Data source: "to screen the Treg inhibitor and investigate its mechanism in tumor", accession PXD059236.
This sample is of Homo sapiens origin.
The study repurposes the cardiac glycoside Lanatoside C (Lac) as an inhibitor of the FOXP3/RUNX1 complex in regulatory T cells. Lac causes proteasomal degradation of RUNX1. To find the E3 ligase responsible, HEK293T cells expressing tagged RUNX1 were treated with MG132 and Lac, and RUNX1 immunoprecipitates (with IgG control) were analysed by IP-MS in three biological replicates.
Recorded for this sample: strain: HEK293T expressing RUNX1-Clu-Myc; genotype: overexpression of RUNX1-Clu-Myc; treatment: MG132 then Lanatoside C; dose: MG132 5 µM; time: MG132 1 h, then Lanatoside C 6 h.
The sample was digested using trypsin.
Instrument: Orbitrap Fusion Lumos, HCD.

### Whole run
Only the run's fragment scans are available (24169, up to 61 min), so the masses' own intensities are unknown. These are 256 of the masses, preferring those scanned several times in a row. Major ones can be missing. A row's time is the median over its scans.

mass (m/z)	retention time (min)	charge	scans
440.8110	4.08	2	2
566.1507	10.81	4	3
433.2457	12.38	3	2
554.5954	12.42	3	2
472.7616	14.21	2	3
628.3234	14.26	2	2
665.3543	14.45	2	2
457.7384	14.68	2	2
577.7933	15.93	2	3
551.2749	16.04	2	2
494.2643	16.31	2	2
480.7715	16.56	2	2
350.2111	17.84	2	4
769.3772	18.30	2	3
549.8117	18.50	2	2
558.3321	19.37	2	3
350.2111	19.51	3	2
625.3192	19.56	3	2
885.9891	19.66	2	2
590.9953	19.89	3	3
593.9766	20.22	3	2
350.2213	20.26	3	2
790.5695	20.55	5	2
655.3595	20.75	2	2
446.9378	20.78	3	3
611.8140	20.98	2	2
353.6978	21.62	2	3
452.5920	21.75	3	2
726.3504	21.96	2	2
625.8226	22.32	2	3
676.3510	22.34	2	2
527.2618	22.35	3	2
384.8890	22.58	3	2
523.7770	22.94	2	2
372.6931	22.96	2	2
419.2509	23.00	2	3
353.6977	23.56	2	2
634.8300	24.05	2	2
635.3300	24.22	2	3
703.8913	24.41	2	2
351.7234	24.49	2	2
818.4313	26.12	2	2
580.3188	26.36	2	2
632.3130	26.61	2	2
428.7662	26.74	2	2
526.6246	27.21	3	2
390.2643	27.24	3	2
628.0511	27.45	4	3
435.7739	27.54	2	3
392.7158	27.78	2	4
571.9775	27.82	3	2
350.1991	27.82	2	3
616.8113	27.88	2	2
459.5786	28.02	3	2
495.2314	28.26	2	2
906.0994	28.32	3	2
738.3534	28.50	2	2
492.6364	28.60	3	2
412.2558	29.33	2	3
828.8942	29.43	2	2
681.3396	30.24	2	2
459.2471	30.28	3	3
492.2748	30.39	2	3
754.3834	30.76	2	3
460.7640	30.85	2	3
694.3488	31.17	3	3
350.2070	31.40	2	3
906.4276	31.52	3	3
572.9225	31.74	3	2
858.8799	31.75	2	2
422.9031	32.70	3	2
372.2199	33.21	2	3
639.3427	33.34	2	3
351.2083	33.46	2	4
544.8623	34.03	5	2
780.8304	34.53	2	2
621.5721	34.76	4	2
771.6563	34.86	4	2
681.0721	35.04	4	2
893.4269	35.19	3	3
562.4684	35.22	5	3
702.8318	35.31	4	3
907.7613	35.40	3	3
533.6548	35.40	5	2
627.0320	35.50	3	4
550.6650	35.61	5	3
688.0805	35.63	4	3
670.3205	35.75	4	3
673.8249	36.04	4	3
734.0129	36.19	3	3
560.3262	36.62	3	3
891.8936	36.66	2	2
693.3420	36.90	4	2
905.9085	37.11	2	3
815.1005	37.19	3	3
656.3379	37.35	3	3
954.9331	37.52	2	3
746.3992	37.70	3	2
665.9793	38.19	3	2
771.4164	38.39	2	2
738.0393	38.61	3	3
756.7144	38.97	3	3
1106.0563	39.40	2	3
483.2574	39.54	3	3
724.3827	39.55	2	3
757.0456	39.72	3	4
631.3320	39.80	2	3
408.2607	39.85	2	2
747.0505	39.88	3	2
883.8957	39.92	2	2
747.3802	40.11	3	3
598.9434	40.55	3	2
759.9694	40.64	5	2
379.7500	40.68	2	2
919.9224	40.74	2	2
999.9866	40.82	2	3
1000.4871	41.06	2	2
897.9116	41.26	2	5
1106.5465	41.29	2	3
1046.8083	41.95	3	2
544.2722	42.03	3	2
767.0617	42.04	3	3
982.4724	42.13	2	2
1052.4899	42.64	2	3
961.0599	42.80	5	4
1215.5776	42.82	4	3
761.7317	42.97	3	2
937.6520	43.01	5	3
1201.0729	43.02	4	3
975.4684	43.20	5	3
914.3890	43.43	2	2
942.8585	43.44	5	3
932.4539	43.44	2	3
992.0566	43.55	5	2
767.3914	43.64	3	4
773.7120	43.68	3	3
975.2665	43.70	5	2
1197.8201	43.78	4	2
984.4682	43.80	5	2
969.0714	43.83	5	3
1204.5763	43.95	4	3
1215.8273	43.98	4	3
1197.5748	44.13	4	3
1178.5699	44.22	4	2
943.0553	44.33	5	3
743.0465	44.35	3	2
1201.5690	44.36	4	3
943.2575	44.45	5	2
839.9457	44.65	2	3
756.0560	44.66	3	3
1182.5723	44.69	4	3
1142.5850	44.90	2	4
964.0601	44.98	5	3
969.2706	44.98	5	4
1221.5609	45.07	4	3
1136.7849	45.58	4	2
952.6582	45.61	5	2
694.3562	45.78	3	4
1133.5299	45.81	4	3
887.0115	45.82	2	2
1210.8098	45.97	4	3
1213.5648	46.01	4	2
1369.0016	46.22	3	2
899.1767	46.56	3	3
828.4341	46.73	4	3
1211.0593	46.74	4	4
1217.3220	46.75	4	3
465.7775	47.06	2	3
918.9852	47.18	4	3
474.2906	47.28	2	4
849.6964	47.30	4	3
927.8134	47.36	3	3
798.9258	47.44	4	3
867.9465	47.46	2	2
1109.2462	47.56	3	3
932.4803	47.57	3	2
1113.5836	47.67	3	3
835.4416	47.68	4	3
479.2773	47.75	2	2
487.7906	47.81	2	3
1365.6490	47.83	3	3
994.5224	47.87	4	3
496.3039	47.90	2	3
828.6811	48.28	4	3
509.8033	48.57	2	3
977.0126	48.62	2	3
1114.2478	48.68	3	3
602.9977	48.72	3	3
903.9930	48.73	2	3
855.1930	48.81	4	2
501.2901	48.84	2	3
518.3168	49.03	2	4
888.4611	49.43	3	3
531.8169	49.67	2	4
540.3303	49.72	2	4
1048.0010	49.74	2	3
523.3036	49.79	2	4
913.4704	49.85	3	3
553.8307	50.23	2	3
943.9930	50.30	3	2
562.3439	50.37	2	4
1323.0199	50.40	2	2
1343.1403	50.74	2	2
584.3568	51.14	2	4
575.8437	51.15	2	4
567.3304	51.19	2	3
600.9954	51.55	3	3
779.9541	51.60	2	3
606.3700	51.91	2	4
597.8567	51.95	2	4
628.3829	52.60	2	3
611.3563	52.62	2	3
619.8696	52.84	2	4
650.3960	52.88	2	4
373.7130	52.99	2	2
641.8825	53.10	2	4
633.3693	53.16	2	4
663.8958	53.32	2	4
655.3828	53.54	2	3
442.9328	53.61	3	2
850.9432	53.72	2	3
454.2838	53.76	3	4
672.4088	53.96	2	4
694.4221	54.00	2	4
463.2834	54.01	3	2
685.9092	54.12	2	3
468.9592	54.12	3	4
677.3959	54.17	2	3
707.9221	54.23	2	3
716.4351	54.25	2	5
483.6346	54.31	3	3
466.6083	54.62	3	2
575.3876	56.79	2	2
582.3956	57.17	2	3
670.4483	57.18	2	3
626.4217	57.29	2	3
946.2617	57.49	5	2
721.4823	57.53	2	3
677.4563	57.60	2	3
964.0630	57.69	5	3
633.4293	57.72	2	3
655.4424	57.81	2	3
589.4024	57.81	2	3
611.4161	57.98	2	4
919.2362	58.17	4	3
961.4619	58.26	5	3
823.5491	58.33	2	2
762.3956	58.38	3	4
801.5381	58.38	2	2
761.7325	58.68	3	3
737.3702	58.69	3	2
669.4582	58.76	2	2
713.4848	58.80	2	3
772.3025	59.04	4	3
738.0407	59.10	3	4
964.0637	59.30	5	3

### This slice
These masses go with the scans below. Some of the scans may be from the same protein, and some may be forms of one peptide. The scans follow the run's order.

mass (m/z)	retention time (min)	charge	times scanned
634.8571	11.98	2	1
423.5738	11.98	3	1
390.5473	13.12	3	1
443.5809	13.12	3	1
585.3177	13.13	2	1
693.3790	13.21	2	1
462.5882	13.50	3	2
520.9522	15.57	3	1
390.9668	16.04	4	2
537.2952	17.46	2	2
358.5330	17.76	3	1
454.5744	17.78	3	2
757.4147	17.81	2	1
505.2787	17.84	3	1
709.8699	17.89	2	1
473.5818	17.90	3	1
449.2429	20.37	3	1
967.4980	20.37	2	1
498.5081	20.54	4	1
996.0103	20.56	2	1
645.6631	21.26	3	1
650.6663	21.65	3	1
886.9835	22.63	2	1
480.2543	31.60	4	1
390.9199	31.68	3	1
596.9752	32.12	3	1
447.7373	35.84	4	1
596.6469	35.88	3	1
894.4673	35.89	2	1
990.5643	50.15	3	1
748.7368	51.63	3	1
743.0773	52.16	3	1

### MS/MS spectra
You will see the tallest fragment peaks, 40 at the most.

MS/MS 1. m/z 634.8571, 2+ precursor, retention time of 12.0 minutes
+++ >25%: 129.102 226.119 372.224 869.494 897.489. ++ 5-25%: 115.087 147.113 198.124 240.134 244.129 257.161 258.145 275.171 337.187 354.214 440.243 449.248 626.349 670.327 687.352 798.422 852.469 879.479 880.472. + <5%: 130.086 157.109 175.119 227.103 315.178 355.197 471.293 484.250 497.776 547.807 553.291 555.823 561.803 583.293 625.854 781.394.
Peak annotations: y1 at 147.11, y2 at 275.17, y3 at 372.22, y4 at 471.29, b3 at 315.18, b7 at 583.29, b8 at 670.33, b9 at 798.42, b10 at 897.49, b10++ at 449.25, b11++ at 497.78, b12++ at 561.80, y1-H2O at 129.10, y1-NH3 at 130.09, y2-H2O at 257.16, y2-NH3 at 258.15, y3-H2O at 354.21, y3-NH3 at 355.20, b9-NH3 at 781.39, b10-H2O at 879.48, b10-NH3 at 880.47, b10-H2O++ at 440.24, b12-NH3++ at 553.29, a10 at 869.49, parent-H2O++ at 625.85, parent-NH3++ at 626.35, int PQ-CO at 198.12, int PQ at 226.12, int PGGGSK at 484.25
Top candidate: RSAPGGGSKVPQK
Assignment confidence: high, 99%
From: Nucleophosmin (NPM1, P06748)

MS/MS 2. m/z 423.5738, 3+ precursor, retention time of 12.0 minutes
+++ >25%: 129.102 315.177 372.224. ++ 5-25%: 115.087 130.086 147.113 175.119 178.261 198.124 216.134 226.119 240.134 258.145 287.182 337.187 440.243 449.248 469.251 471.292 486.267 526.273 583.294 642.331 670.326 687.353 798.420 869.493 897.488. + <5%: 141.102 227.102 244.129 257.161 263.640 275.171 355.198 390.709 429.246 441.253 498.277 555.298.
The same neutral mass as scan 1, in a different charge state and at about the same time. Recurring here: scan 1's b8, b9, b10, b10++, y1, y2, y3 and y4.
Peak annotations: y1 at 147.11, y2 at 275.17, y3 at 372.22, y4 at 471.29, y9++ at 429.25, b3 at 315.18, b5 at 469.25, b6 at 526.27, b6++ at 263.64, b7 at 583.29, b8 at 670.33, b9 at 798.42, b10 at 897.49, b10++ at 449.25, y1-H2O at 129.10, y1-NH3 at 130.09, y2-H2O at 257.16, y2-NH3 at 258.15, y3-NH3 at 355.20, b9-H2O++ at 390.71, b10-H2O++ at 440.24, a3 at 287.18, a5 at 441.25, a6 at 498.28, a7 at 555.30, a8 at 642.33, a10 at 869.49, int PQ-CO at 198.12, int SK at 216.13, int PQ at 226.12
Top candidate: RSAPGGGSKVPQK
Assignment confidence: high, 99%
From: Nucleophosmin (NPM1, P06748)

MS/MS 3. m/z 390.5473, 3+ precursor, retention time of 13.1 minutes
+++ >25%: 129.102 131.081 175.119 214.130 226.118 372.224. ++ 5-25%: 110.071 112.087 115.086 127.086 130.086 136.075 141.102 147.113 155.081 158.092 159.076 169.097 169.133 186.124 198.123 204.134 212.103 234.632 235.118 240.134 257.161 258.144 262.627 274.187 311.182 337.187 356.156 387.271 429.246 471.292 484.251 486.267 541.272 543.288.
Peak annotations: y1 at 147.11, y3 at 372.22, y4 at 471.29, y8++ at 429.25, b2 at 159.08, y1-H2O at 129.10, y1-NH3 at 130.09, y2-H2O at 257.16, y2-NH3 at 258.14, a2 at 131.08, int PGG at 212.10, int APG at 226.12, int PGGGS at 356.16, int PGGGSK(cam) at 541.27
Top candidate: SAPGGGSK(cam)VPQK
Assignment confidence: very low, 35%
Other possibilities: something else (medium, 65%)
From: Nucleophosmin (NPM1, P06748), if the peptide is right

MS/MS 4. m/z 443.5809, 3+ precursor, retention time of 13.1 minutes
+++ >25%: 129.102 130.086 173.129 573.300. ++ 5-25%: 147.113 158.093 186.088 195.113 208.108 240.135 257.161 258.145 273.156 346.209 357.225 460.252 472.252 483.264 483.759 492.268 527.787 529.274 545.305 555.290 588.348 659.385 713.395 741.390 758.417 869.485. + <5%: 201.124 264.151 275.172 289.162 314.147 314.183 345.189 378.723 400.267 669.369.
Peak annotations: y1 at 147.11, y2 at 275.17, y3 at 346.21, y4 at 460.25, y5 at 588.35, y6 at 659.39, y7++ at 378.72, b2 at 201.12, b3 at 357.23, b4 at 472.25, b5 at 573.30, b7 at 741.39, b8 at 869.49, b9++ at 492.27, b10++ at 527.79, y1-H2O at 129.10, y1-NH3 at 130.09, y2-H2O at 257.16, y2-NH3 at 258.15, b5-H2O at 555.29, b9-H2O++ at 483.26, b9-NH3++ at 483.76, a2 at 173.13, a5 at 545.31, a7 at 713.40, int NA-CO at 158.09, int NA at 186.09, int NAQ at 314.15, int AKN at 314.18
Top candidate: SIRDTPAKNAQK
Assignment confidence: high, 99%
From: Nucleophosmin (NPM1, P06748)

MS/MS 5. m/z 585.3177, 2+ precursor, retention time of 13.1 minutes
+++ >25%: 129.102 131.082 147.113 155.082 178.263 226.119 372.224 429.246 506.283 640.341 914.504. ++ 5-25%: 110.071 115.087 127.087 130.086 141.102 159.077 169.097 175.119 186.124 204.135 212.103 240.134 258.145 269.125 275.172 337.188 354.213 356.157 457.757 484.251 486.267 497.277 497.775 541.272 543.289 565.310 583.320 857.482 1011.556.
Relative to scan 2, the neutral mass is about 99.08 Da lighter. The peaks in common include that scan's y1, y2 and y3.
Peak annotations: y1 at 147.11, y2 at 275.17, y3 at 372.22, y8 at 857.48, y8++ at 429.25, y9 at 914.50, y9++ at 457.76, y10 at 1011.56, y10++ at 506.28, b2 at 159.08, y1-H2O at 129.10, y1-NH3 at 130.09, y2-NH3 at 258.15, y3-H2O at 354.21, y10-H2O++ at 497.28, y10-NH3++ at 497.78, a2 at 131.08, int PG-CO at 127.09, int AP-CO at 141.10, int PG at 155.08, int AP at 169.10, int PGG at 212.10, int PQ at 226.12, int PGGG at 269.13, int PGGGS at 356.16, int PGGGSK(cam) at 541.27
Top candidate: SAPGGGSK(cam)VPQK
Assignment confidence: medium, 70%
Other possibilities: something else (very low, 30%)
From: Nucleophosmin (NPM1, P06748), if the peptide is right

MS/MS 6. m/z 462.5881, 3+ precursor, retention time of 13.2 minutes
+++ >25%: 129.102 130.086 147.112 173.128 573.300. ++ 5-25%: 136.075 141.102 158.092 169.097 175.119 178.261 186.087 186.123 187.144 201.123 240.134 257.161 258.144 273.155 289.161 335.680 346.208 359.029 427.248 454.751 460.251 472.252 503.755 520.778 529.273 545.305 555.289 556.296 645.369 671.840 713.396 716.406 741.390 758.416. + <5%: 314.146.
Compared with scan 4, this peptide measures about 57.02 Da heavier. The peaks in common include scan 4's b2, b4, b5, b7, y1, y3 and y4. Shifted by that mass, divided by the ion's charge: scan 4's b9++ to 520.78, b10++ to 556.30, y5 to 645.37, y6 to 716.41.
Peak annotations: y1 at 147.11, y3 at 346.21, y4 at 460.25, y5 at 645.37, y6 at 716.41, b2 at 201.12, b4 at 472.25, b5 at 573.30, b6++ at 335.68, b7 at 741.39, b9++ at 520.78, b10++ at 556.30, y1-H2O at 129.10, y1-NH3 at 130.09, y2-H2O at 257.16, y2-NH3 at 258.14, b5-H2O at 555.29, b8-H2O++ at 454.75, a2 at 173.13, a5 at 545.31, a7 at 713.40, int PA-CO at 141.10, int NA-CO at 158.09, int PA at 169.10, int NA at 186.09, int NAQ at 314.15
Top candidate: SIRDTPAK(cam)NAQK
Assignment confidence: fairly high, 90%
From: Nucleophosmin (NPM1, P06748)

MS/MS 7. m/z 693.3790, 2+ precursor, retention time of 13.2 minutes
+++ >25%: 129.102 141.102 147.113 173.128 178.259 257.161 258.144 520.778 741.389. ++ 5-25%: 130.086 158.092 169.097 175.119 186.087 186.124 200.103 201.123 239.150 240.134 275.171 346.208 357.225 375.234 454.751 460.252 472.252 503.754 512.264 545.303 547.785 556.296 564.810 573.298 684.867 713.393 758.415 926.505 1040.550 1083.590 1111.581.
The same neutral mass as scan 6, at another charge and at about the same time. The peaks in common include scan 6's b4, b5, b7, b9++, b10++, y1, y3 and y4.
Peak annotations: y1 at 147.11, y2 at 275.17, y3 at 346.21, y4 at 460.25, b2 at 201.12, b3 at 357.23, b4 at 472.25, b5 at 573.30, b7 at 741.39, b8 at 926.51, b9 at 1040.55, b9++ at 520.78, b10 at 1111.58, b10++ at 556.30, y1-H2O at 129.10, y1-NH3 at 130.09, y2-H2O at 257.16, y2-NH3 at 258.14, b8-H2O++ at 454.75, b9-NH3++ at 512.26, b10-NH3++ at 547.79, a2 at 173.13, a5 at 545.30, a7 at 713.39, a10 at 1083.59, parent-NH3++ at 684.87, int PA-CO at 141.10, int NA-CO at 158.09, int PA at 169.10, int NA at 186.09, int AQ at 200.10
Top candidate: SIRDTPAK(cam)NAQK
Assignment confidence: fairly high, 90%
From: Nucleophosmin (NPM1, P06748)

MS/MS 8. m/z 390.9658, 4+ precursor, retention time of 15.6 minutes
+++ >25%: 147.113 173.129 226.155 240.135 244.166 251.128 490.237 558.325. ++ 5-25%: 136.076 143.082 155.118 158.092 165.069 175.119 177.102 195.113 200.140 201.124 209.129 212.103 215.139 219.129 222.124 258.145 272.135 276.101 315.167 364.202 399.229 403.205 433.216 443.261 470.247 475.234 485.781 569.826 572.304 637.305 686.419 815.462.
Peak annotations: y1 at 147.11, y2 at 244.17, y6 at 558.33, y7 at 686.42, y8 at 815.46, b2 at 200.14, b4 at 475.23, y2-H2O at 226.16, y8-H2O++ at 399.23, int GSL-H2O at 240.14, int GSL at 258.15, int EKG at 315.17
Top candidate: AKM(ox)QASIEKGGSLPK
Assignment confidence: high, 99%
From: Nucleophosmin (NPM1, P06748)

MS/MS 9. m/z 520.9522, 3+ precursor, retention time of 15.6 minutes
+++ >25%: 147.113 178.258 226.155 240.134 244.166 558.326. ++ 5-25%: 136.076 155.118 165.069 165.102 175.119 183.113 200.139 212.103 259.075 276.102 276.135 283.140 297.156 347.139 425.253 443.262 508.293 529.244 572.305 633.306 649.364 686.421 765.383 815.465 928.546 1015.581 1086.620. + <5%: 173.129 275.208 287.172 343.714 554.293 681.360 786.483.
Same neutral mass as scan 8, at another charge and at about the same time. The peaks in common include that scan's b2, y1, y2, y6, y7 and y8.
Peak annotations: y1 at 147.11, y2 at 244.17, y6 at 558.33, y7 at 686.42, y7++ at 343.71, y8 at 815.47, y9 at 928.55, y10 at 1015.58, y10++ at 508.29, y11 at 1086.62, y13++ at 681.36, b2 at 200.14, b6 at 633.31, y2-H2O at 226.16, y13-CH4SO++ at 649.36, b2-NH3 at 183.11, b5-NH3 at 529.24, int M(ox)Q at 276.10, int M(ox)QA at 347.14
Top candidate: AKM(ox)QASIEKGGSLPK
Assignment confidence: high, 99%
From: Nucleophosmin (NPM1, P06748)

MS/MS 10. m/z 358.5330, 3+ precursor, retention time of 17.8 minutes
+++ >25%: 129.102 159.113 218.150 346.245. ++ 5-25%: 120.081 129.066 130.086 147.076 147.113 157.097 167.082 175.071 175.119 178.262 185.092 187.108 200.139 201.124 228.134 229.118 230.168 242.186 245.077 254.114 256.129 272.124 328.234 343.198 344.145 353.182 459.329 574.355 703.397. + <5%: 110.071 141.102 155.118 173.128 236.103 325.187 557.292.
Peak annotations: y1 at 147.11, y2 at 218.15, y3 at 346.25, y4 at 459.33, y4++ at 230.17, y5 at 574.36, y6 at 703.40, b2 at 185.09, b3 at 272.12, y1-H2O at 129.10, y1-NH3 at 130.09, y2-H2O at 200.14, y2-NH3 at 201.12, y3-H2O at 328.23, y6-H2O++ at 343.20, b2-H2O at 167.08, b3-H2O at 254.11, b4-H2O at 353.18, a2 at 157.10, int SS-CO at 147.08, int SV-CO at 159.11, int SS at 175.07, int SV at 187.11, int VE at 229.12, int IK at 242.19, int ED at 245.08, int VED at 344.15
Top candidate: PSSVEDIKAK
Assignment confidence: high, 99%
From: Nucleophosmin (NPM1, P06748)

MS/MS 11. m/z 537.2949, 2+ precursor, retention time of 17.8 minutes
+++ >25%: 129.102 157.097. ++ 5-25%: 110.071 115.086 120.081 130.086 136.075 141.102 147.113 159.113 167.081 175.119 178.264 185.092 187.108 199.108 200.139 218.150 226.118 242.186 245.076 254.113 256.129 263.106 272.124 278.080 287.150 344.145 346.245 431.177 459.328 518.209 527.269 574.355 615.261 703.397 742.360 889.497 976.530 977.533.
Same neutral mass as scan 10, in a different charge state and at about the same time. Recurring here: scan 10's b2, b3, y1, y2, y3, y4, y5 and y6.
Peak annotations: y1 at 147.11, y2 at 218.15, y3 at 346.25, y4 at 459.33, y5 at 574.36, y6 at 703.40, y8 at 889.50, y9 at 976.53, b2 at 185.09, b3 at 272.12, b6 at 615.26, y1-H2O at 129.10, y1-NH3 at 130.09, y2-H2O at 200.14, b2-H2O at 167.08, b3-H2O at 254.11, a2 at 157.10, int VED at 344.15, int SVED at 431.18, y9 M+1 at 977.53
Top candidate: PSSVEDIKAK
Assignment confidence: high, 99%
From: Nucleophosmin (NPM1, P06748)

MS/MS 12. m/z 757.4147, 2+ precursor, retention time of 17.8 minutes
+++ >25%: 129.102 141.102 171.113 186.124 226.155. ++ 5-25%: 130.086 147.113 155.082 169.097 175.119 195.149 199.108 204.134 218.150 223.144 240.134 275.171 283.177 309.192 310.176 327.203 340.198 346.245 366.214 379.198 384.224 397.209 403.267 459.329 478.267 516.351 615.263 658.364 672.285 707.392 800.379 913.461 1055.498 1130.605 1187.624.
Peak annotations: y1 at 147.11, y2 at 218.15, y3 at 346.25, y4 at 459.33, y10 at 1130.61, y11 at 1187.62, y12++ at 658.36, b2 at 199.11, b3 at 327.20, b4 at 384.22, b10 at 1055.50, y1-H2O at 129.10, y1-NH3 at 130.09, b3-H2O at 309.19, b3-NH3 at 310.18, b4-H2O at 366.21, a2 at 171.11, int PKG at 283.18, int PSSVE(cam)D at 672.29
Top candidate: TPKGPSSVE(cam)DIKAK
Assignment confidence: low, 40%
Other possibilities: TPKGPSSVED(cam)IKAK (very low, 15%); TPKGPSSVEDIK(cam)AK (very low, 5%); something else (low, 40%)
The doubt is over which residue is modified.
From: Nucleophosmin (NPM1, P06748), if the peptide is right

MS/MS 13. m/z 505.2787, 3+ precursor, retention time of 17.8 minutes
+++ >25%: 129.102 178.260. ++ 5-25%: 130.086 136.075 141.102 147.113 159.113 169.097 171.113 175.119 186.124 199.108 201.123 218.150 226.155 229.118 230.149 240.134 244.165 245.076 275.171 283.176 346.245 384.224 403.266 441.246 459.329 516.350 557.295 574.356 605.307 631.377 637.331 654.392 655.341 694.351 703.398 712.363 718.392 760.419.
Compared with scan 10, this peptide measures about 440.24 Da heavier. The peaks in common include scan 10's y1, y2, y3, y4, y5 and y6. Shifted by that mass: scan 10's b3 to 712.36 (b7 here).
Peak annotations: y1 at 147.11, y2 at 218.15, y3 at 346.25, y4 at 459.33, y5 at 574.36, y6 at 703.40, b2 at 199.11, b3 at 384.22, b4 at 441.25, b7 at 712.36, y1-H2O at 129.10, y1-NH3 at 130.09, y2-NH3 at 201.12, y11-NH3++ at 557.30, b7-H2O at 694.35, a2 at 171.11
Top candidate: TPK(cam)GPSSVEDIKAK
Assignment confidence: low, 60%
Other possibilities: TPKGPSSVEDIK(cam)AK (very low, 10%); something else (very low, 30%)
The doubt is over which residue is modified.
From: Nucleophosmin (NPM1, P06748), if the peptide is right

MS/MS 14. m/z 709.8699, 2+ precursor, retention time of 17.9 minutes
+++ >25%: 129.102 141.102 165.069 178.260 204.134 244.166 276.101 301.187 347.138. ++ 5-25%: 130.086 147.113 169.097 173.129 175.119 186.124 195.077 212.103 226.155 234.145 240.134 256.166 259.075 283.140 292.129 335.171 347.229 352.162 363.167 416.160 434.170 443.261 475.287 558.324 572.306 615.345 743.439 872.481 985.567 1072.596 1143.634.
Peak annotations: y1 at 147.11, y2 at 244.17, y6 at 558.32, y7 at 743.44, y8 at 872.48, y9 at 985.57, y10 at 1072.60, y11 at 1143.63, b2 at 276.10, b3 at 347.14, b4 at 434.17, y1-H2O at 129.10, y1-NH3 at 130.09, y2-H2O at 226.16, b2-CH4SO at 212.10, b2-NH3 at 259.08, b3-CH4SO at 283.14, b4-H2O at 416.16
Top candidate: M(ox)QASIEK(cam)GGSLPK
Assignment confidence: low, 45%
Other possibilities: something else (low, 55%)
From: Nucleophosmin (NPM1, P06748), if the peptide is right

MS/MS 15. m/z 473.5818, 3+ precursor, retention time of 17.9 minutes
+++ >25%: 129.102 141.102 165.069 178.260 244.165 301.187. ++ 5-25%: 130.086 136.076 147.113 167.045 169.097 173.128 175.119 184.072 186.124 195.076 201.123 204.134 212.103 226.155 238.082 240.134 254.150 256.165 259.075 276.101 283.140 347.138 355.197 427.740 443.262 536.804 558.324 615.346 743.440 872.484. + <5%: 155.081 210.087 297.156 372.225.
Peak annotations: y1 at 147.11, y2 at 244.17, y6 at 558.32, y7 at 743.44, y7++ at 372.23, y8 at 872.48, y10++ at 536.80, b2 at 276.10, b3 at 347.14, y1-H2O at 129.10, y1-NH3 at 130.09, y2-H2O at 226.16, y8-H2O++ at 427.74, b2-CH4SO at 212.10, b2-NH3 at 259.08, b3-CH4SO at 283.14, int GSLP at 355.20
Top candidate: M(ox)QASIEK(cam)GGSLPK
Assignment confidence: very low, 30%
Other possibilities: something else (medium, 70%)
From: Nucleophosmin (NPM1, P06748), if the peptide is right

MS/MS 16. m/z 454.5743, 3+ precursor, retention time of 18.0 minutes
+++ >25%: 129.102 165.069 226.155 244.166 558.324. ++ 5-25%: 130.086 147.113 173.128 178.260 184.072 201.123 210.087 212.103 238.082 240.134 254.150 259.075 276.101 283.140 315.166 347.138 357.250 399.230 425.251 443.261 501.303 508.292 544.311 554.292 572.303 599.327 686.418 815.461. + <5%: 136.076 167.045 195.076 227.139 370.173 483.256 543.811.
Compared with scan 8, this peptide measures about 199.13 Da lighter. The peaks in common include that scan's y1, y2, y6, y7 and y8. Moved by the same mass: that scan's b4 to 276.10 (b2 here).
Peak annotations: y1 at 147.11, y2 at 244.17, y3 at 357.25, y5 at 501.30, y6 at 558.32, y7 at 686.42, y8 at 815.46, y10++ at 508.29, y11++ at 543.81, b2 at 276.10, b3 at 347.14, y1-H2O at 129.10, y1-NH3 at 130.09, y2-H2O at 226.16, y2-NH3 at 227.14, y8-H2O++ at 399.23, y12-NH3++ at 599.33, b2-CH4SO at 212.10, b2-NH3 at 259.08, b3-CH4SO at 283.14, b4-CH4SO at 370.17, b5-CH4SO at 483.26, int SI-CO at 173.13, int SI at 201.12, int EKG at 315.17, y11++ M+1 at 544.31
Top candidate: M(ox)QASIEKGGSLPK
Assignment confidence: high, 99%
From: Nucleophosmin (NPM1, P06748)

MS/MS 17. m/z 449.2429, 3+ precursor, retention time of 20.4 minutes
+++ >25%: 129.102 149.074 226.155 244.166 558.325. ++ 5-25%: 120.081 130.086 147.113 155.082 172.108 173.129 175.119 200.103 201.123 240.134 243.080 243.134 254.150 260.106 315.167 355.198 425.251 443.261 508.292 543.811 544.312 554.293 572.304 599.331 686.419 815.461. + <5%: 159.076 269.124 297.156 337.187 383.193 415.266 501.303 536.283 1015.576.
Relative to scan 16, this peptide measures about 15.99 Da lighter. Shared peaks include scan 16's y1, y2, y5, y6, y7, y8, y10++ and y11++. Moved by the same mass: scan 16's b2 to 260.11.
Peak annotations: y1 at 147.11, y2 at 244.17, y5 at 501.30, y6 at 558.33, y7 at 686.42, y8 at 815.46, y10 at 1015.58, y10++ at 508.29, y11++ at 543.81, b2 at 260.11, y1-H2O at 129.10, y1-NH3 at 130.09, y2-H2O at 226.16, y12-NH3++ at 599.33, b2-NH3 at 243.08, int AS at 159.08, int QA-CO at 172.11, int SI-CO at 173.13, int QA at 200.10, int SI at 201.12, int IE at 243.13, int EKG-H2O at 297.16, int EKG at 315.17, int GSLP at 355.20, y11++ M+1 at 544.31
Top candidate: MQASIEKGGSLPK
Assignment confidence: high, 99%
From: Nucleophosmin (NPM1, P06748)

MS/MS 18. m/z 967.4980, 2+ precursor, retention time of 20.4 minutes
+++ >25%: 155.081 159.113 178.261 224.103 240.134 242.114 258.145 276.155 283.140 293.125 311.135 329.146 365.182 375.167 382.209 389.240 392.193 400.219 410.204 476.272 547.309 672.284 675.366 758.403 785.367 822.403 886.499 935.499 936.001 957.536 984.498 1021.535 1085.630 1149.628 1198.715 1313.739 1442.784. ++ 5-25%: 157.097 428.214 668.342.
Peak annotations: y2 at 276.16, y3 at 389.24, y4 at 476.27, y5 at 547.31, y6 at 675.37, y7 at 822.40, y9 at 1021.54, y10 at 1149.63, b2 at 155.08, b3 at 242.11, b4 at 329.15, b5 at 428.21, b7 at 672.28, b8 at 785.37, b10 at 984.50, y2-H2O at 258.15, y7-CH4SO at 758.40, y8-CH4SO at 886.50, y9-CH4SO at 957.54, y10-CH4SO at 1085.63, y11-CH4SO at 1198.72, y12-CH4SO at 1313.74, y13-CH4SO at 1442.78, b3-H2O at 224.10, b4-H2O at 311.14, b5-H2O at 410.20, a5 at 400.22, parent-CH4SO++ at 935.50, parent-CH4SO++ M+1 at 936.00
Top candidate: GPSSVEDIKAKM(ox)QASIEK
Assignment confidence: high, 99%
From: Nucleophosmin (NPM1, P06748)

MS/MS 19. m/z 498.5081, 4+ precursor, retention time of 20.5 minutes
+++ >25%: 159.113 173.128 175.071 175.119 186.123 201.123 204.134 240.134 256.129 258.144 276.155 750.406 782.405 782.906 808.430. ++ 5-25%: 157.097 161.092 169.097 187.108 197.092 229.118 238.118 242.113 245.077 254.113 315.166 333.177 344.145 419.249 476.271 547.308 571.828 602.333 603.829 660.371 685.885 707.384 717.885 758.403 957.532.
Peak annotations: y2 at 276.16, y4 at 476.27, y5 at 547.31, y10++ at 603.83, y11++ at 660.37, y12++ at 717.89, y13++ at 782.41, b3 at 242.11, y2-H2O at 258.14, y7-CH4SO at 758.40, y10-CH4SO++ at 571.83, y12-CH4SO++ at 685.89, y13-CH4SO++ at 750.41, int VED at 344.15, y13++ M+1 at 782.91
Top candidate: GPSSVEDIKAK(cam)M(ox)QASIEK
Assignment confidence: very low, 20%
Other possibilities: GPSSVEDIK(cam)AKM(ox)QASIEK (very low, 20%); something else (low, 60%)
The doubt is over which residue is modified.
From: Nucleophosmin (NPM1, P06748), if the peptide is right

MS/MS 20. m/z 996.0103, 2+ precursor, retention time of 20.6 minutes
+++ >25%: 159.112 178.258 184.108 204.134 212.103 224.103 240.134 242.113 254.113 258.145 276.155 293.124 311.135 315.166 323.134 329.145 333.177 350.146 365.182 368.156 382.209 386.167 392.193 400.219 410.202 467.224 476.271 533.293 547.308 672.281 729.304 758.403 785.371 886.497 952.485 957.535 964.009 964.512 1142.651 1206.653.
Peak annotations: y2 at 276.16, y4 at 476.27, y5 at 547.31, y10 at 1206.65, b3 at 242.11, b4 at 329.15, b7 at 672.28, b8 at 785.37, y2-H2O at 258.15, y7-CH4SO at 758.40, y10-CH4SO at 1142.65, b3-H2O at 224.10, b4-H2O at 311.14, b5-H2O at 410.20, parent-CH4SO++ at 964.01, int QASI at 400.22, parent-CH4SO++ M+1 at 964.51
Top candidate: GPSSVEDIKAK(cam)M(ox)QASIEK
Assignment confidence: very low, 20%
Other possibilities: GPSSVEDIK(cam)AKM(ox)QASIEK (very low, 20%); something else (low, 60%)
The doubt is over which residue is modified.
From: Nucleophosmin (NPM1, P06748), if the peptide is right

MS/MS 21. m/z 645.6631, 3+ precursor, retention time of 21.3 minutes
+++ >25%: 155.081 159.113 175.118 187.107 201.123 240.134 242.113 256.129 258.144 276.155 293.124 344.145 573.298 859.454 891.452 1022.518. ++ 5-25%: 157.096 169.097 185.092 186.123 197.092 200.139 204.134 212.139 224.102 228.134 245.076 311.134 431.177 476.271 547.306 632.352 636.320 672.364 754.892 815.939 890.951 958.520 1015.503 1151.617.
Against scan 18, the neutral mass is about 0.99 Da heavier. The peaks in common include scan 18's b2, b3, y2, y4 and y5. Shifted by that mass: that scan's y9 to 1022.52.
Peak annotations: y2 at 276.16, y4 at 476.27, y5 at 547.31, y9 at 1022.52, y11++ at 632.35, y16++ at 890.95, b2 at 155.08, b3 at 242.11, y2-H2O at 258.14, y9-CH4SO at 958.52, b3-H2O at 224.10, b4-H2O at 311.13, int VED at 344.15, int SVED at 431.18, y16++ M+1 at 891.45
Top candidate: GPSSVEDIKAKM(ox)Q(deam)ASIEK
Assignment confidence: fairly high, 85%
Other possibilities: something else (very low, 15%)
From: Nucleophosmin (NPM1, P06748)

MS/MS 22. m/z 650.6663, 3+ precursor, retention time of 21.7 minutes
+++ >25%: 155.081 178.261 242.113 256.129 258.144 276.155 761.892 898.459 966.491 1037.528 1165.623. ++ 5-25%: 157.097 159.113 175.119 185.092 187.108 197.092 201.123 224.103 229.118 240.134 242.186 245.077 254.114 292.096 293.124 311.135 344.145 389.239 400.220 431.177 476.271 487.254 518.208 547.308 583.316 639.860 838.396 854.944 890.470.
Relative to scan 18, the neutral mass is about 16.00 Da heavier. Shared peaks include that scan's b2, b3, y2, y3, y4 and y5. Moved by the same mass: scan 18's y7 to 838.40, y9 to 1037.53, y10 to 1165.62.
Peak annotations: y2 at 276.16, y3 at 389.24, y4 at 476.27, y5 at 547.31, y7 at 838.40, y8 at 966.49, y9 at 1037.53, y10 at 1165.62, y10++ at 583.32, y11++ at 639.86, y13++ at 761.89, y15++ at 854.94, y16++ at 898.46, b2 at 155.08, b3 at 242.11, y2-H2O at 258.14, b3-H2O at 224.10, b4-H2O at 311.14, int PS-CO at 157.10, int SV-CO at 159.11, int PS at 185.09, int SV at 187.11, int SI at 201.12, int VE at 229.12, int IK at 242.19, int ED at 245.08, int M(diox)Q at 292.10, int VED at 344.15, int QASI at 400.22, int SVED at 431.18
Top candidate: GPSSVEDIKAKM(diox)QASIEK
Assignment confidence: fairly high, 85%
Other possibilities: something else (very low, 15%)
From: Nucleophosmin (NPM1, P06748)

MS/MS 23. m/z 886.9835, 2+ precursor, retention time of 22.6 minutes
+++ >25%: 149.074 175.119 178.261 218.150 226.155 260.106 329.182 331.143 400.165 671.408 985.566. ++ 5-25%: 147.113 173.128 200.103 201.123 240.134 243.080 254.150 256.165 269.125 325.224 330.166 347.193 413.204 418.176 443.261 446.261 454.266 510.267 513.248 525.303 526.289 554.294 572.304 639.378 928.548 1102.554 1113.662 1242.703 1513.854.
Compared with scan 17, this peptide measures about 427.25 Da heavier. Shared peaks include that scan's b2 and y1. Moved by the same mass: scan 17's y2 to 671.41 (y6 here), y5 to 928.55 (y9 here), y6 to 985.57 (y10 here), y7 to 1113.66 (y11 here), y8 to 1242.70 (y12 here).
Peak annotations: y1 at 147.11, y2 at 218.15, y3 at 347.19, y4 at 446.26, y6 at 671.41, y9 at 928.55, y10 at 985.57, y11 at 1113.66, y12 at 1242.70, y15 at 1513.85, b2 at 260.11, b3 at 331.14, b4 at 418.18, b11 at 1102.55, y2-NH3 at 201.12, y3-H2O at 329.18, y3-NH3 at 330.17, b2-NH3 at 243.08, b4-H2O at 400.17, b5-H2O at 513.25, int QA at 200.10, int PK at 226.16, int PKV at 325.22, int PKVE at 454.27, int PKVEA at 525.30
Top candidate: MQASIEKGGSLPKVEAK
Assignment confidence: high, 99%
From: Nucleophosmin (NPM1, P06748)

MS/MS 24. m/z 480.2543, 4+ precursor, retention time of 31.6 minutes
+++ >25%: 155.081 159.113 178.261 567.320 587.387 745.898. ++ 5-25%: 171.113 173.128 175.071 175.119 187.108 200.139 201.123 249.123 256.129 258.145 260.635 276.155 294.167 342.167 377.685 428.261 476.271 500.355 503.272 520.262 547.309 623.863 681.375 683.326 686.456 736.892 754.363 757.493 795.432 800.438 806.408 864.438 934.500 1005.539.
Relative to scan 18, this peptide measures about 15.99 Da lighter. Recurring here: scan 18's b2, y2, y4 and y5. Shifted by that mass: scan 18's y7 to 806.41, y9 to 1005.54.
Peak annotations: y2 at 276.16, y4 at 476.27, y5 at 547.31, y7 at 806.41, y8 at 934.50, y9 at 1005.54, y9++ at 503.27, y10++ at 567.32, y11++ at 623.86, y12++ at 681.38, y13++ at 745.90, y14++ at 795.43, b2 at 155.08, y2-H2O at 258.15, y13-H2O++ at 736.89
Top candidate: GPSSVEDIKAKMQASIEK
Assignment confidence: high, 99%
From: Nucleophosmin (NPM1, P06748)

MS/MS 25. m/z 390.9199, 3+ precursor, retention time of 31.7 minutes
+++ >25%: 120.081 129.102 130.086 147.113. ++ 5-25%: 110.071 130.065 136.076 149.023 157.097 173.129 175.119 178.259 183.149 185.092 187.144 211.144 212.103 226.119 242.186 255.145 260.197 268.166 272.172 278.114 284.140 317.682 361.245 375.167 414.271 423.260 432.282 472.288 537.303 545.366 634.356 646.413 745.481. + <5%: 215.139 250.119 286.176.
Peak annotations: y1 at 147.11, y2 at 260.20, y3 at 361.25, y4 at 432.28, y5 at 545.37, y6 at 646.41, y7 at 745.48, b2 at 185.09, y1-H2O at 129.10, y1-NH3 at 130.09, y2-H2O at 242.19, y4-H2O at 414.27, a2 at 157.10, int TLA-H2O at 268.17, int TLA at 286.18
Top candidate: SPIKVTLATLK
Assignment confidence: high, 99%
From: Nucleophosmin (NPM1, P06748)

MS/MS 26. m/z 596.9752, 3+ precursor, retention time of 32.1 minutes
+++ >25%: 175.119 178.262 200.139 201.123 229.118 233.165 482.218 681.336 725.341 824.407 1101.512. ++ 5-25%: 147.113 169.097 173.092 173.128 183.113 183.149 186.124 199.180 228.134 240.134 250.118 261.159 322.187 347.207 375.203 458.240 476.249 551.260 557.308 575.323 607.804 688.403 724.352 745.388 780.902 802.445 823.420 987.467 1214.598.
Peak annotations: y1 at 175.12, y2 at 322.19, y3 at 482.22, y5 at 725.34, y6 at 824.41, y7 at 987.47, y8 at 1101.51, y8++ at 551.26, y9 at 1214.60, y9++ at 607.80, y10++ at 681.34, y11++ at 745.39, y12++ at 780.90, b2 at 229.12, b5 at 575.32, b6 at 688.40, b7 at 802.45, b5-H2O at 557.31, a2 at 201.12, int AK at 200.14, int IN at 228.13, int FI-CO at 233.17, int FI at 261.16, int AKF at 347.21, int FIN at 375.20, int EAKF at 476.25
Top candidate: VEAKFINYVKN(deam)C(cam)FR
Assignment confidence: high, 99%
From: Nucleophosmin (NPM1, P06748)

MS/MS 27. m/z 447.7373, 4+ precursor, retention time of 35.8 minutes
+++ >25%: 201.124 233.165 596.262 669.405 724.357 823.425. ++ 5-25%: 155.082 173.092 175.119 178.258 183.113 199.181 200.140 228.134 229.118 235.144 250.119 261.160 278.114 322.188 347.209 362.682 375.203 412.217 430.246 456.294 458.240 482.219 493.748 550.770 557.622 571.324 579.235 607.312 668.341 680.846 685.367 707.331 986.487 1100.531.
Relative to scan 26, this peptide measures about 0.98 Da lighter. Recurring here: that scan's b2, y1, y2 and y3. Moved by the same mass, divided by the ion's charge: that scan's y5 to 724.36, y6 to 823.43, y7 to 986.49, y8 to 1100.53, y8++ to 550.77.
Peak annotations: y1 at 175.12, y2 at 322.19, y3 at 482.22, y4 at 596.26, y5 at 724.36, y5++ at 362.68, y6 at 823.43, y6++ at 412.22, y7 at 986.49, y7++ at 493.75, y8 at 1100.53, y8++ at 550.77, y9++ at 607.31, y10++ at 680.85, b2 at 229.12, y4-NH3 at 579.24, y5-NH3 at 707.33, a2 at 201.12, int AK at 200.14, int IN at 228.13, int FI-CO at 233.17, int NY-CO at 250.12, int FI at 261.16, int NY at 278.11, int AKF at 347.21, int FIN at 375.20
Top candidate: VEAKFINYVKNC(cam)FR
Assignment confidence: high, 99%
From: Nucleophosmin (NPM1, P06748)

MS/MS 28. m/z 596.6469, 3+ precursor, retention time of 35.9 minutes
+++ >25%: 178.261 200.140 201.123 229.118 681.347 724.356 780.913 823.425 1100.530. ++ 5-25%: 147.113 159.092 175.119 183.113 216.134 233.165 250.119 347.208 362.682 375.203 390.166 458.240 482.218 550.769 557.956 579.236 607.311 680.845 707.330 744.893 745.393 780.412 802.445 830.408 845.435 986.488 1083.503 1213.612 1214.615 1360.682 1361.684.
The same neutral mass as scan 27, at another charge and at about the same time. The peaks in common include that scan's y5, y5++, y6, y7, y8, y8++, y9++ and y10++.
Peak annotations: y1 at 175.12, y3 at 482.22, y5 at 724.36, y5++ at 362.68, y6 at 823.43, y7 at 986.49, y8 at 1100.53, y8++ at 550.77, y9 at 1213.61, y9++ at 607.31, y10 at 1360.68, y10++ at 680.85, y11++ at 744.89, y12++ at 780.41, b2 at 229.12, b7 at 802.45, y4-NH3 at 579.24, y5-NH3 at 707.33, y8-NH3 at 1083.50, a2 at 201.12, int AK at 200.14, int AKF at 347.21, int FIN at 375.20, y10++ M+1 at 681.35, y11++ M+1 at 745.39, y12++ M+1 at 780.91, y9 M+1 at 1214.62, y10 M+1 at 1361.68
Top candidate: VEAKFINYVKNC(cam)FR
Assignment confidence: high, 99%
From: Nucleophosmin (NPM1, P06748)

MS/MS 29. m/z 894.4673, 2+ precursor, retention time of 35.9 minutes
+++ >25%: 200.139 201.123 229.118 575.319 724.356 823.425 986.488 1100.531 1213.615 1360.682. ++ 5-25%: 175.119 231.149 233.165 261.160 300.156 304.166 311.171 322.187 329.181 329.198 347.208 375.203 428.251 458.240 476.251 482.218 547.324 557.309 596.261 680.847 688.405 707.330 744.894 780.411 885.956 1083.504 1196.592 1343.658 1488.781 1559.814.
Same neutral mass as scan 27, in a different charge state and at about the same time. Shared peaks include that scan's y2, y3, y4, y5, y6, y7, y8 and y10++.
Peak annotations: y1 at 175.12, y2 at 322.19, y3 at 482.22, y4 at 596.26, y5 at 724.36, y6 at 823.43, y7 at 986.49, y8 at 1100.53, y9 at 1213.62, y10 at 1360.68, y10++ at 680.85, y11 at 1488.78, y11++ at 744.89, y12 at 1559.81, y12++ at 780.41, b2 at 229.12, b3 at 300.16, b4 at 428.25, b5 at 575.32, b6 at 688.41, y5-NH3 at 707.33, y8-NH3 at 1083.50, y9-NH3 at 1196.59, y10-NH3 at 1343.66, b5-H2O at 557.31, a2 at 201.12, a5 at 547.32, parent-NH3++ at 885.96, int AK at 200.14, int FI-CO at 233.17, int FI at 261.16, int EAK-H2O at 311.17, int EAK at 329.18, int AKF at 347.21, int FIN at 375.20, int EAKF at 476.25
Top candidate: VEAKFINYVKNC(cam)FR
Assignment confidence: high, 99%
From: Nucleophosmin (NPM1, P06748)

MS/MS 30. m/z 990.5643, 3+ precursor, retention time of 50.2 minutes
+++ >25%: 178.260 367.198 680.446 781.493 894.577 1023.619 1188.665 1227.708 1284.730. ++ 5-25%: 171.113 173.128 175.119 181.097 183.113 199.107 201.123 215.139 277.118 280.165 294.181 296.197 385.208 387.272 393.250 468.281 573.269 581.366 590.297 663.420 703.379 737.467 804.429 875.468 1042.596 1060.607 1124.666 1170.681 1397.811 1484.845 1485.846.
Peak annotations: y1 at 175.12, y3 at 387.27, y6 at 680.45, y7 at 781.49, y8 at 894.58, y9 at 1023.62, y10 at 1170.68, y11 at 1227.71, y12 at 1284.73, y13 at 1397.81, y14 at 1484.85, b2 at 201.12, b10 at 1060.61, b11 at 1188.67, b14 at 1485.85, y6-NH3 at 663.42, b2-H2O at 183.11, b3-H2O at 296.20, b5-H2O at 468.28, b6-H2O at 581.37, b10-H2O at 1042.60, b11-CH4SO at 1124.67, a2 at 173.13, int LG at 171.11, int PT-H2O at 181.10, int PT at 199.11, int TL at 215.14, int FE at 277.12, int PPV at 294.18, int PTVS at 385.21, int PPVV at 393.25
Top candidate: VTLATLKM(ox)SVQPTVSLGGFEITPPVVLR
Assignment confidence: high, 99%
From: Nucleophosmin (NPM1, P06748)

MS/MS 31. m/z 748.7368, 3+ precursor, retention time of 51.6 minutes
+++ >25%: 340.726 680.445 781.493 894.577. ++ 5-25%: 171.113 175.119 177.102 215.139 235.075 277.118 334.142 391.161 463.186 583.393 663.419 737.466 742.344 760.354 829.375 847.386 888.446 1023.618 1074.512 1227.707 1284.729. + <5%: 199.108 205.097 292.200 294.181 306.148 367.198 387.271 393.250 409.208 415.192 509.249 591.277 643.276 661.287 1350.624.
Compared with scan 30, the neutral mass is about 725.48 Da lighter. The peaks in common include that scan's y1, y3, y6, y7, y8, y9, y11 and y12. Shifted by that mass: scan 30's b11 to 463.19 (b4 here), b14 to 760.35 (b7 here).
Peak annotations: y1 at 175.12, y3 at 387.27, y5 at 583.39, y5++ at 292.20, y6 at 680.45, y6++ at 340.73, y7 at 781.49, y8 at 894.58, y9 at 1023.62, y11 at 1227.71, y12 at 1284.73, b2 at 235.08, b3 at 334.14, b4 at 463.19, b6 at 661.29, b7 at 760.35, b8 at 847.39, b11 at 1074.51, b13 at 1350.62, y6-NH3 at 663.42, b6-H2O at 643.28, b7-H2O at 742.34, b8-H2O at 829.38, a3 at 306.15, int LG at 171.11, int GF-CO at 177.10, int PT at 199.11, int GF at 205.10, int IT at 215.14, int FE at 277.12, int PPV at 294.18, int GGFE at 391.16, int PPVV at 393.25
Top candidate: M(ox)SVQ(deam)PTVSLGGFEITPPVVLR
Assignment confidence: high, 99%
From: Nucleophosmin (NPM1, P06748)

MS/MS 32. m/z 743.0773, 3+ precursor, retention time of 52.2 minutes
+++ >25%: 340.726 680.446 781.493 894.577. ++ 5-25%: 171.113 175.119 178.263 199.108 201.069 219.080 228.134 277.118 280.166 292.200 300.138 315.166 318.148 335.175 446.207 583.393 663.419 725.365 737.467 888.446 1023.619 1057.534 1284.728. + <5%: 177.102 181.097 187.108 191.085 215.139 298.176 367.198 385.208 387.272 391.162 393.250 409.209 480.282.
Compared with scan 31, the neutral mass is about 16.98 Da lighter. Recurring here: scan 31's y5, y5++, y6, y6++, y7, y8, y9 and y12. Moved by the same mass: that scan's b4 to 446.21, b11 to 1057.53.
Peak annotations: y1 at 175.12, y3 at 387.27, y5 at 583.39, y5++ at 292.20, y6 at 680.45, y6++ at 340.73, y7 at 781.49, y8 at 894.58, y9 at 1023.62, y12 at 1284.73, b2 at 219.08, b3 at 318.15, b4 at 446.21, b11 at 1057.53, y6-NH3 at 663.42, b2-H2O at 201.07, b3-H2O at 300.14, b7-H2O at 725.37, a2 at 191.09, int LG at 171.11, int PT-H2O at 181.10, int SV at 187.11, int PT at 199.11, int IT at 215.14, int VQ at 228.13, int FE at 277.12, int PTV-H2O at 280.17, int PTV at 298.18, int SVQ at 315.17, int PTVS at 385.21, int GGFE at 391.16, int PPVV at 393.25
Top candidate: MSVQPTVSLGGFEITPPVVLR
Assignment confidence: high, 99%
From: Nucleophosmin (NPM1, P06748)

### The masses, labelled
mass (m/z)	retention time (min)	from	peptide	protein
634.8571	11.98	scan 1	RSAPGGGSKVPQK	NPM1
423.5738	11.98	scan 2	RSAPGGGSKVPQK	NPM1
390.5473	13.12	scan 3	SAPGGGSK(cam)VPQK (only a guess)	NPM1, if the peptide is right
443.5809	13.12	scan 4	SIRDTPAKNAQK	NPM1
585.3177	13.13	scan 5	SAPGGGSK(cam)VPQK (uncertain)	NPM1, if the peptide is right
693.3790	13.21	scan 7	SIRDTPAK(cam)NAQK	NPM1
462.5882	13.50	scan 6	SIRDTPAK(cam)NAQK	NPM1
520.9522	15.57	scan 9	AKM(ox)QASIEKGGSLPK	NPM1
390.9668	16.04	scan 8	AKM(ox)QASIEKGGSLPK	NPM1
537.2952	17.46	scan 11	PSSVEDIKAK	NPM1
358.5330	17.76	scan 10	PSSVEDIKAK	NPM1
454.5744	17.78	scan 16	M(ox)QASIEKGGSLPK	NPM1
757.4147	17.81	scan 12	TPKGPSSVE(cam)DIKAK (only a guess)	NPM1, if the peptide is right
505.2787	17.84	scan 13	TPK(cam)GPSSVEDIKAK (uncertain)	NPM1, if the peptide is right
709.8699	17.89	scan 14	M(ox)QASIEK(cam)GGSLPK (only a guess)	NPM1, if the peptide is right
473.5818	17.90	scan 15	M(ox)QASIEK(cam)GGSLPK (only a guess)	NPM1, if the peptide is right
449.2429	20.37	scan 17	MQASIEKGGSLPK	NPM1
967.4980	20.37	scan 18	GPSSVEDIKAKM(ox)QASIEK	NPM1
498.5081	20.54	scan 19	GPSSVEDIKAK(cam)M(ox)QASIEK (only a guess)	NPM1, if the peptide is right
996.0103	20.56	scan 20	GPSSVEDIKAK(cam)M(ox)QASIEK (only a guess)	NPM1, if the peptide is right
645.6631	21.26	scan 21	GPSSVEDIKAKM(ox)Q(deam)ASIEK	NPM1
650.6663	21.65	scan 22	GPSSVEDIKAKM(diox)QASIEK	NPM1
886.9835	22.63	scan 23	MQASIEKGGSLPKVEAK	NPM1
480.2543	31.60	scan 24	GPSSVEDIKAKMQASIEK	NPM1
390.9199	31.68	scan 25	SPIKVTLATLK	NPM1
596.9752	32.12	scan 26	VEAKFINYVKN(deam)C(cam)FR	NPM1
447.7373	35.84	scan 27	VEAKFINYVKNC(cam)FR	NPM1
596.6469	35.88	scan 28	VEAKFINYVKNC(cam)FR	NPM1
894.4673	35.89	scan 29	VEAKFINYVKNC(cam)FR	NPM1
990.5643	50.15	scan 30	VTLATLKM(ox)SVQPTVSLGGFEITPPVVLR	NPM1
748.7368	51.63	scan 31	M(ox)SVQ(deam)PTVSLGGFEITPPVVLR	NPM1
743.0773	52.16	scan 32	MSVQPTVSLGGFEITPPVVLR	NPM1

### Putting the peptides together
- Scans 1, 2, 4, 6, 7, 8, 9, 10, 11, 16, 17, 18, 21, 22, 23, 24, 25, 26, 27, 28, 29, 30, 31 and 32: 11 peptides of Nucleophosmin (NPM1, P06748). These scans cover residues 70-101, 142-154, 195-206 and 240-277 of its 294 residues. Scans 3, 5, 12, 13, 14, 15, 19 and 20 may belong here too.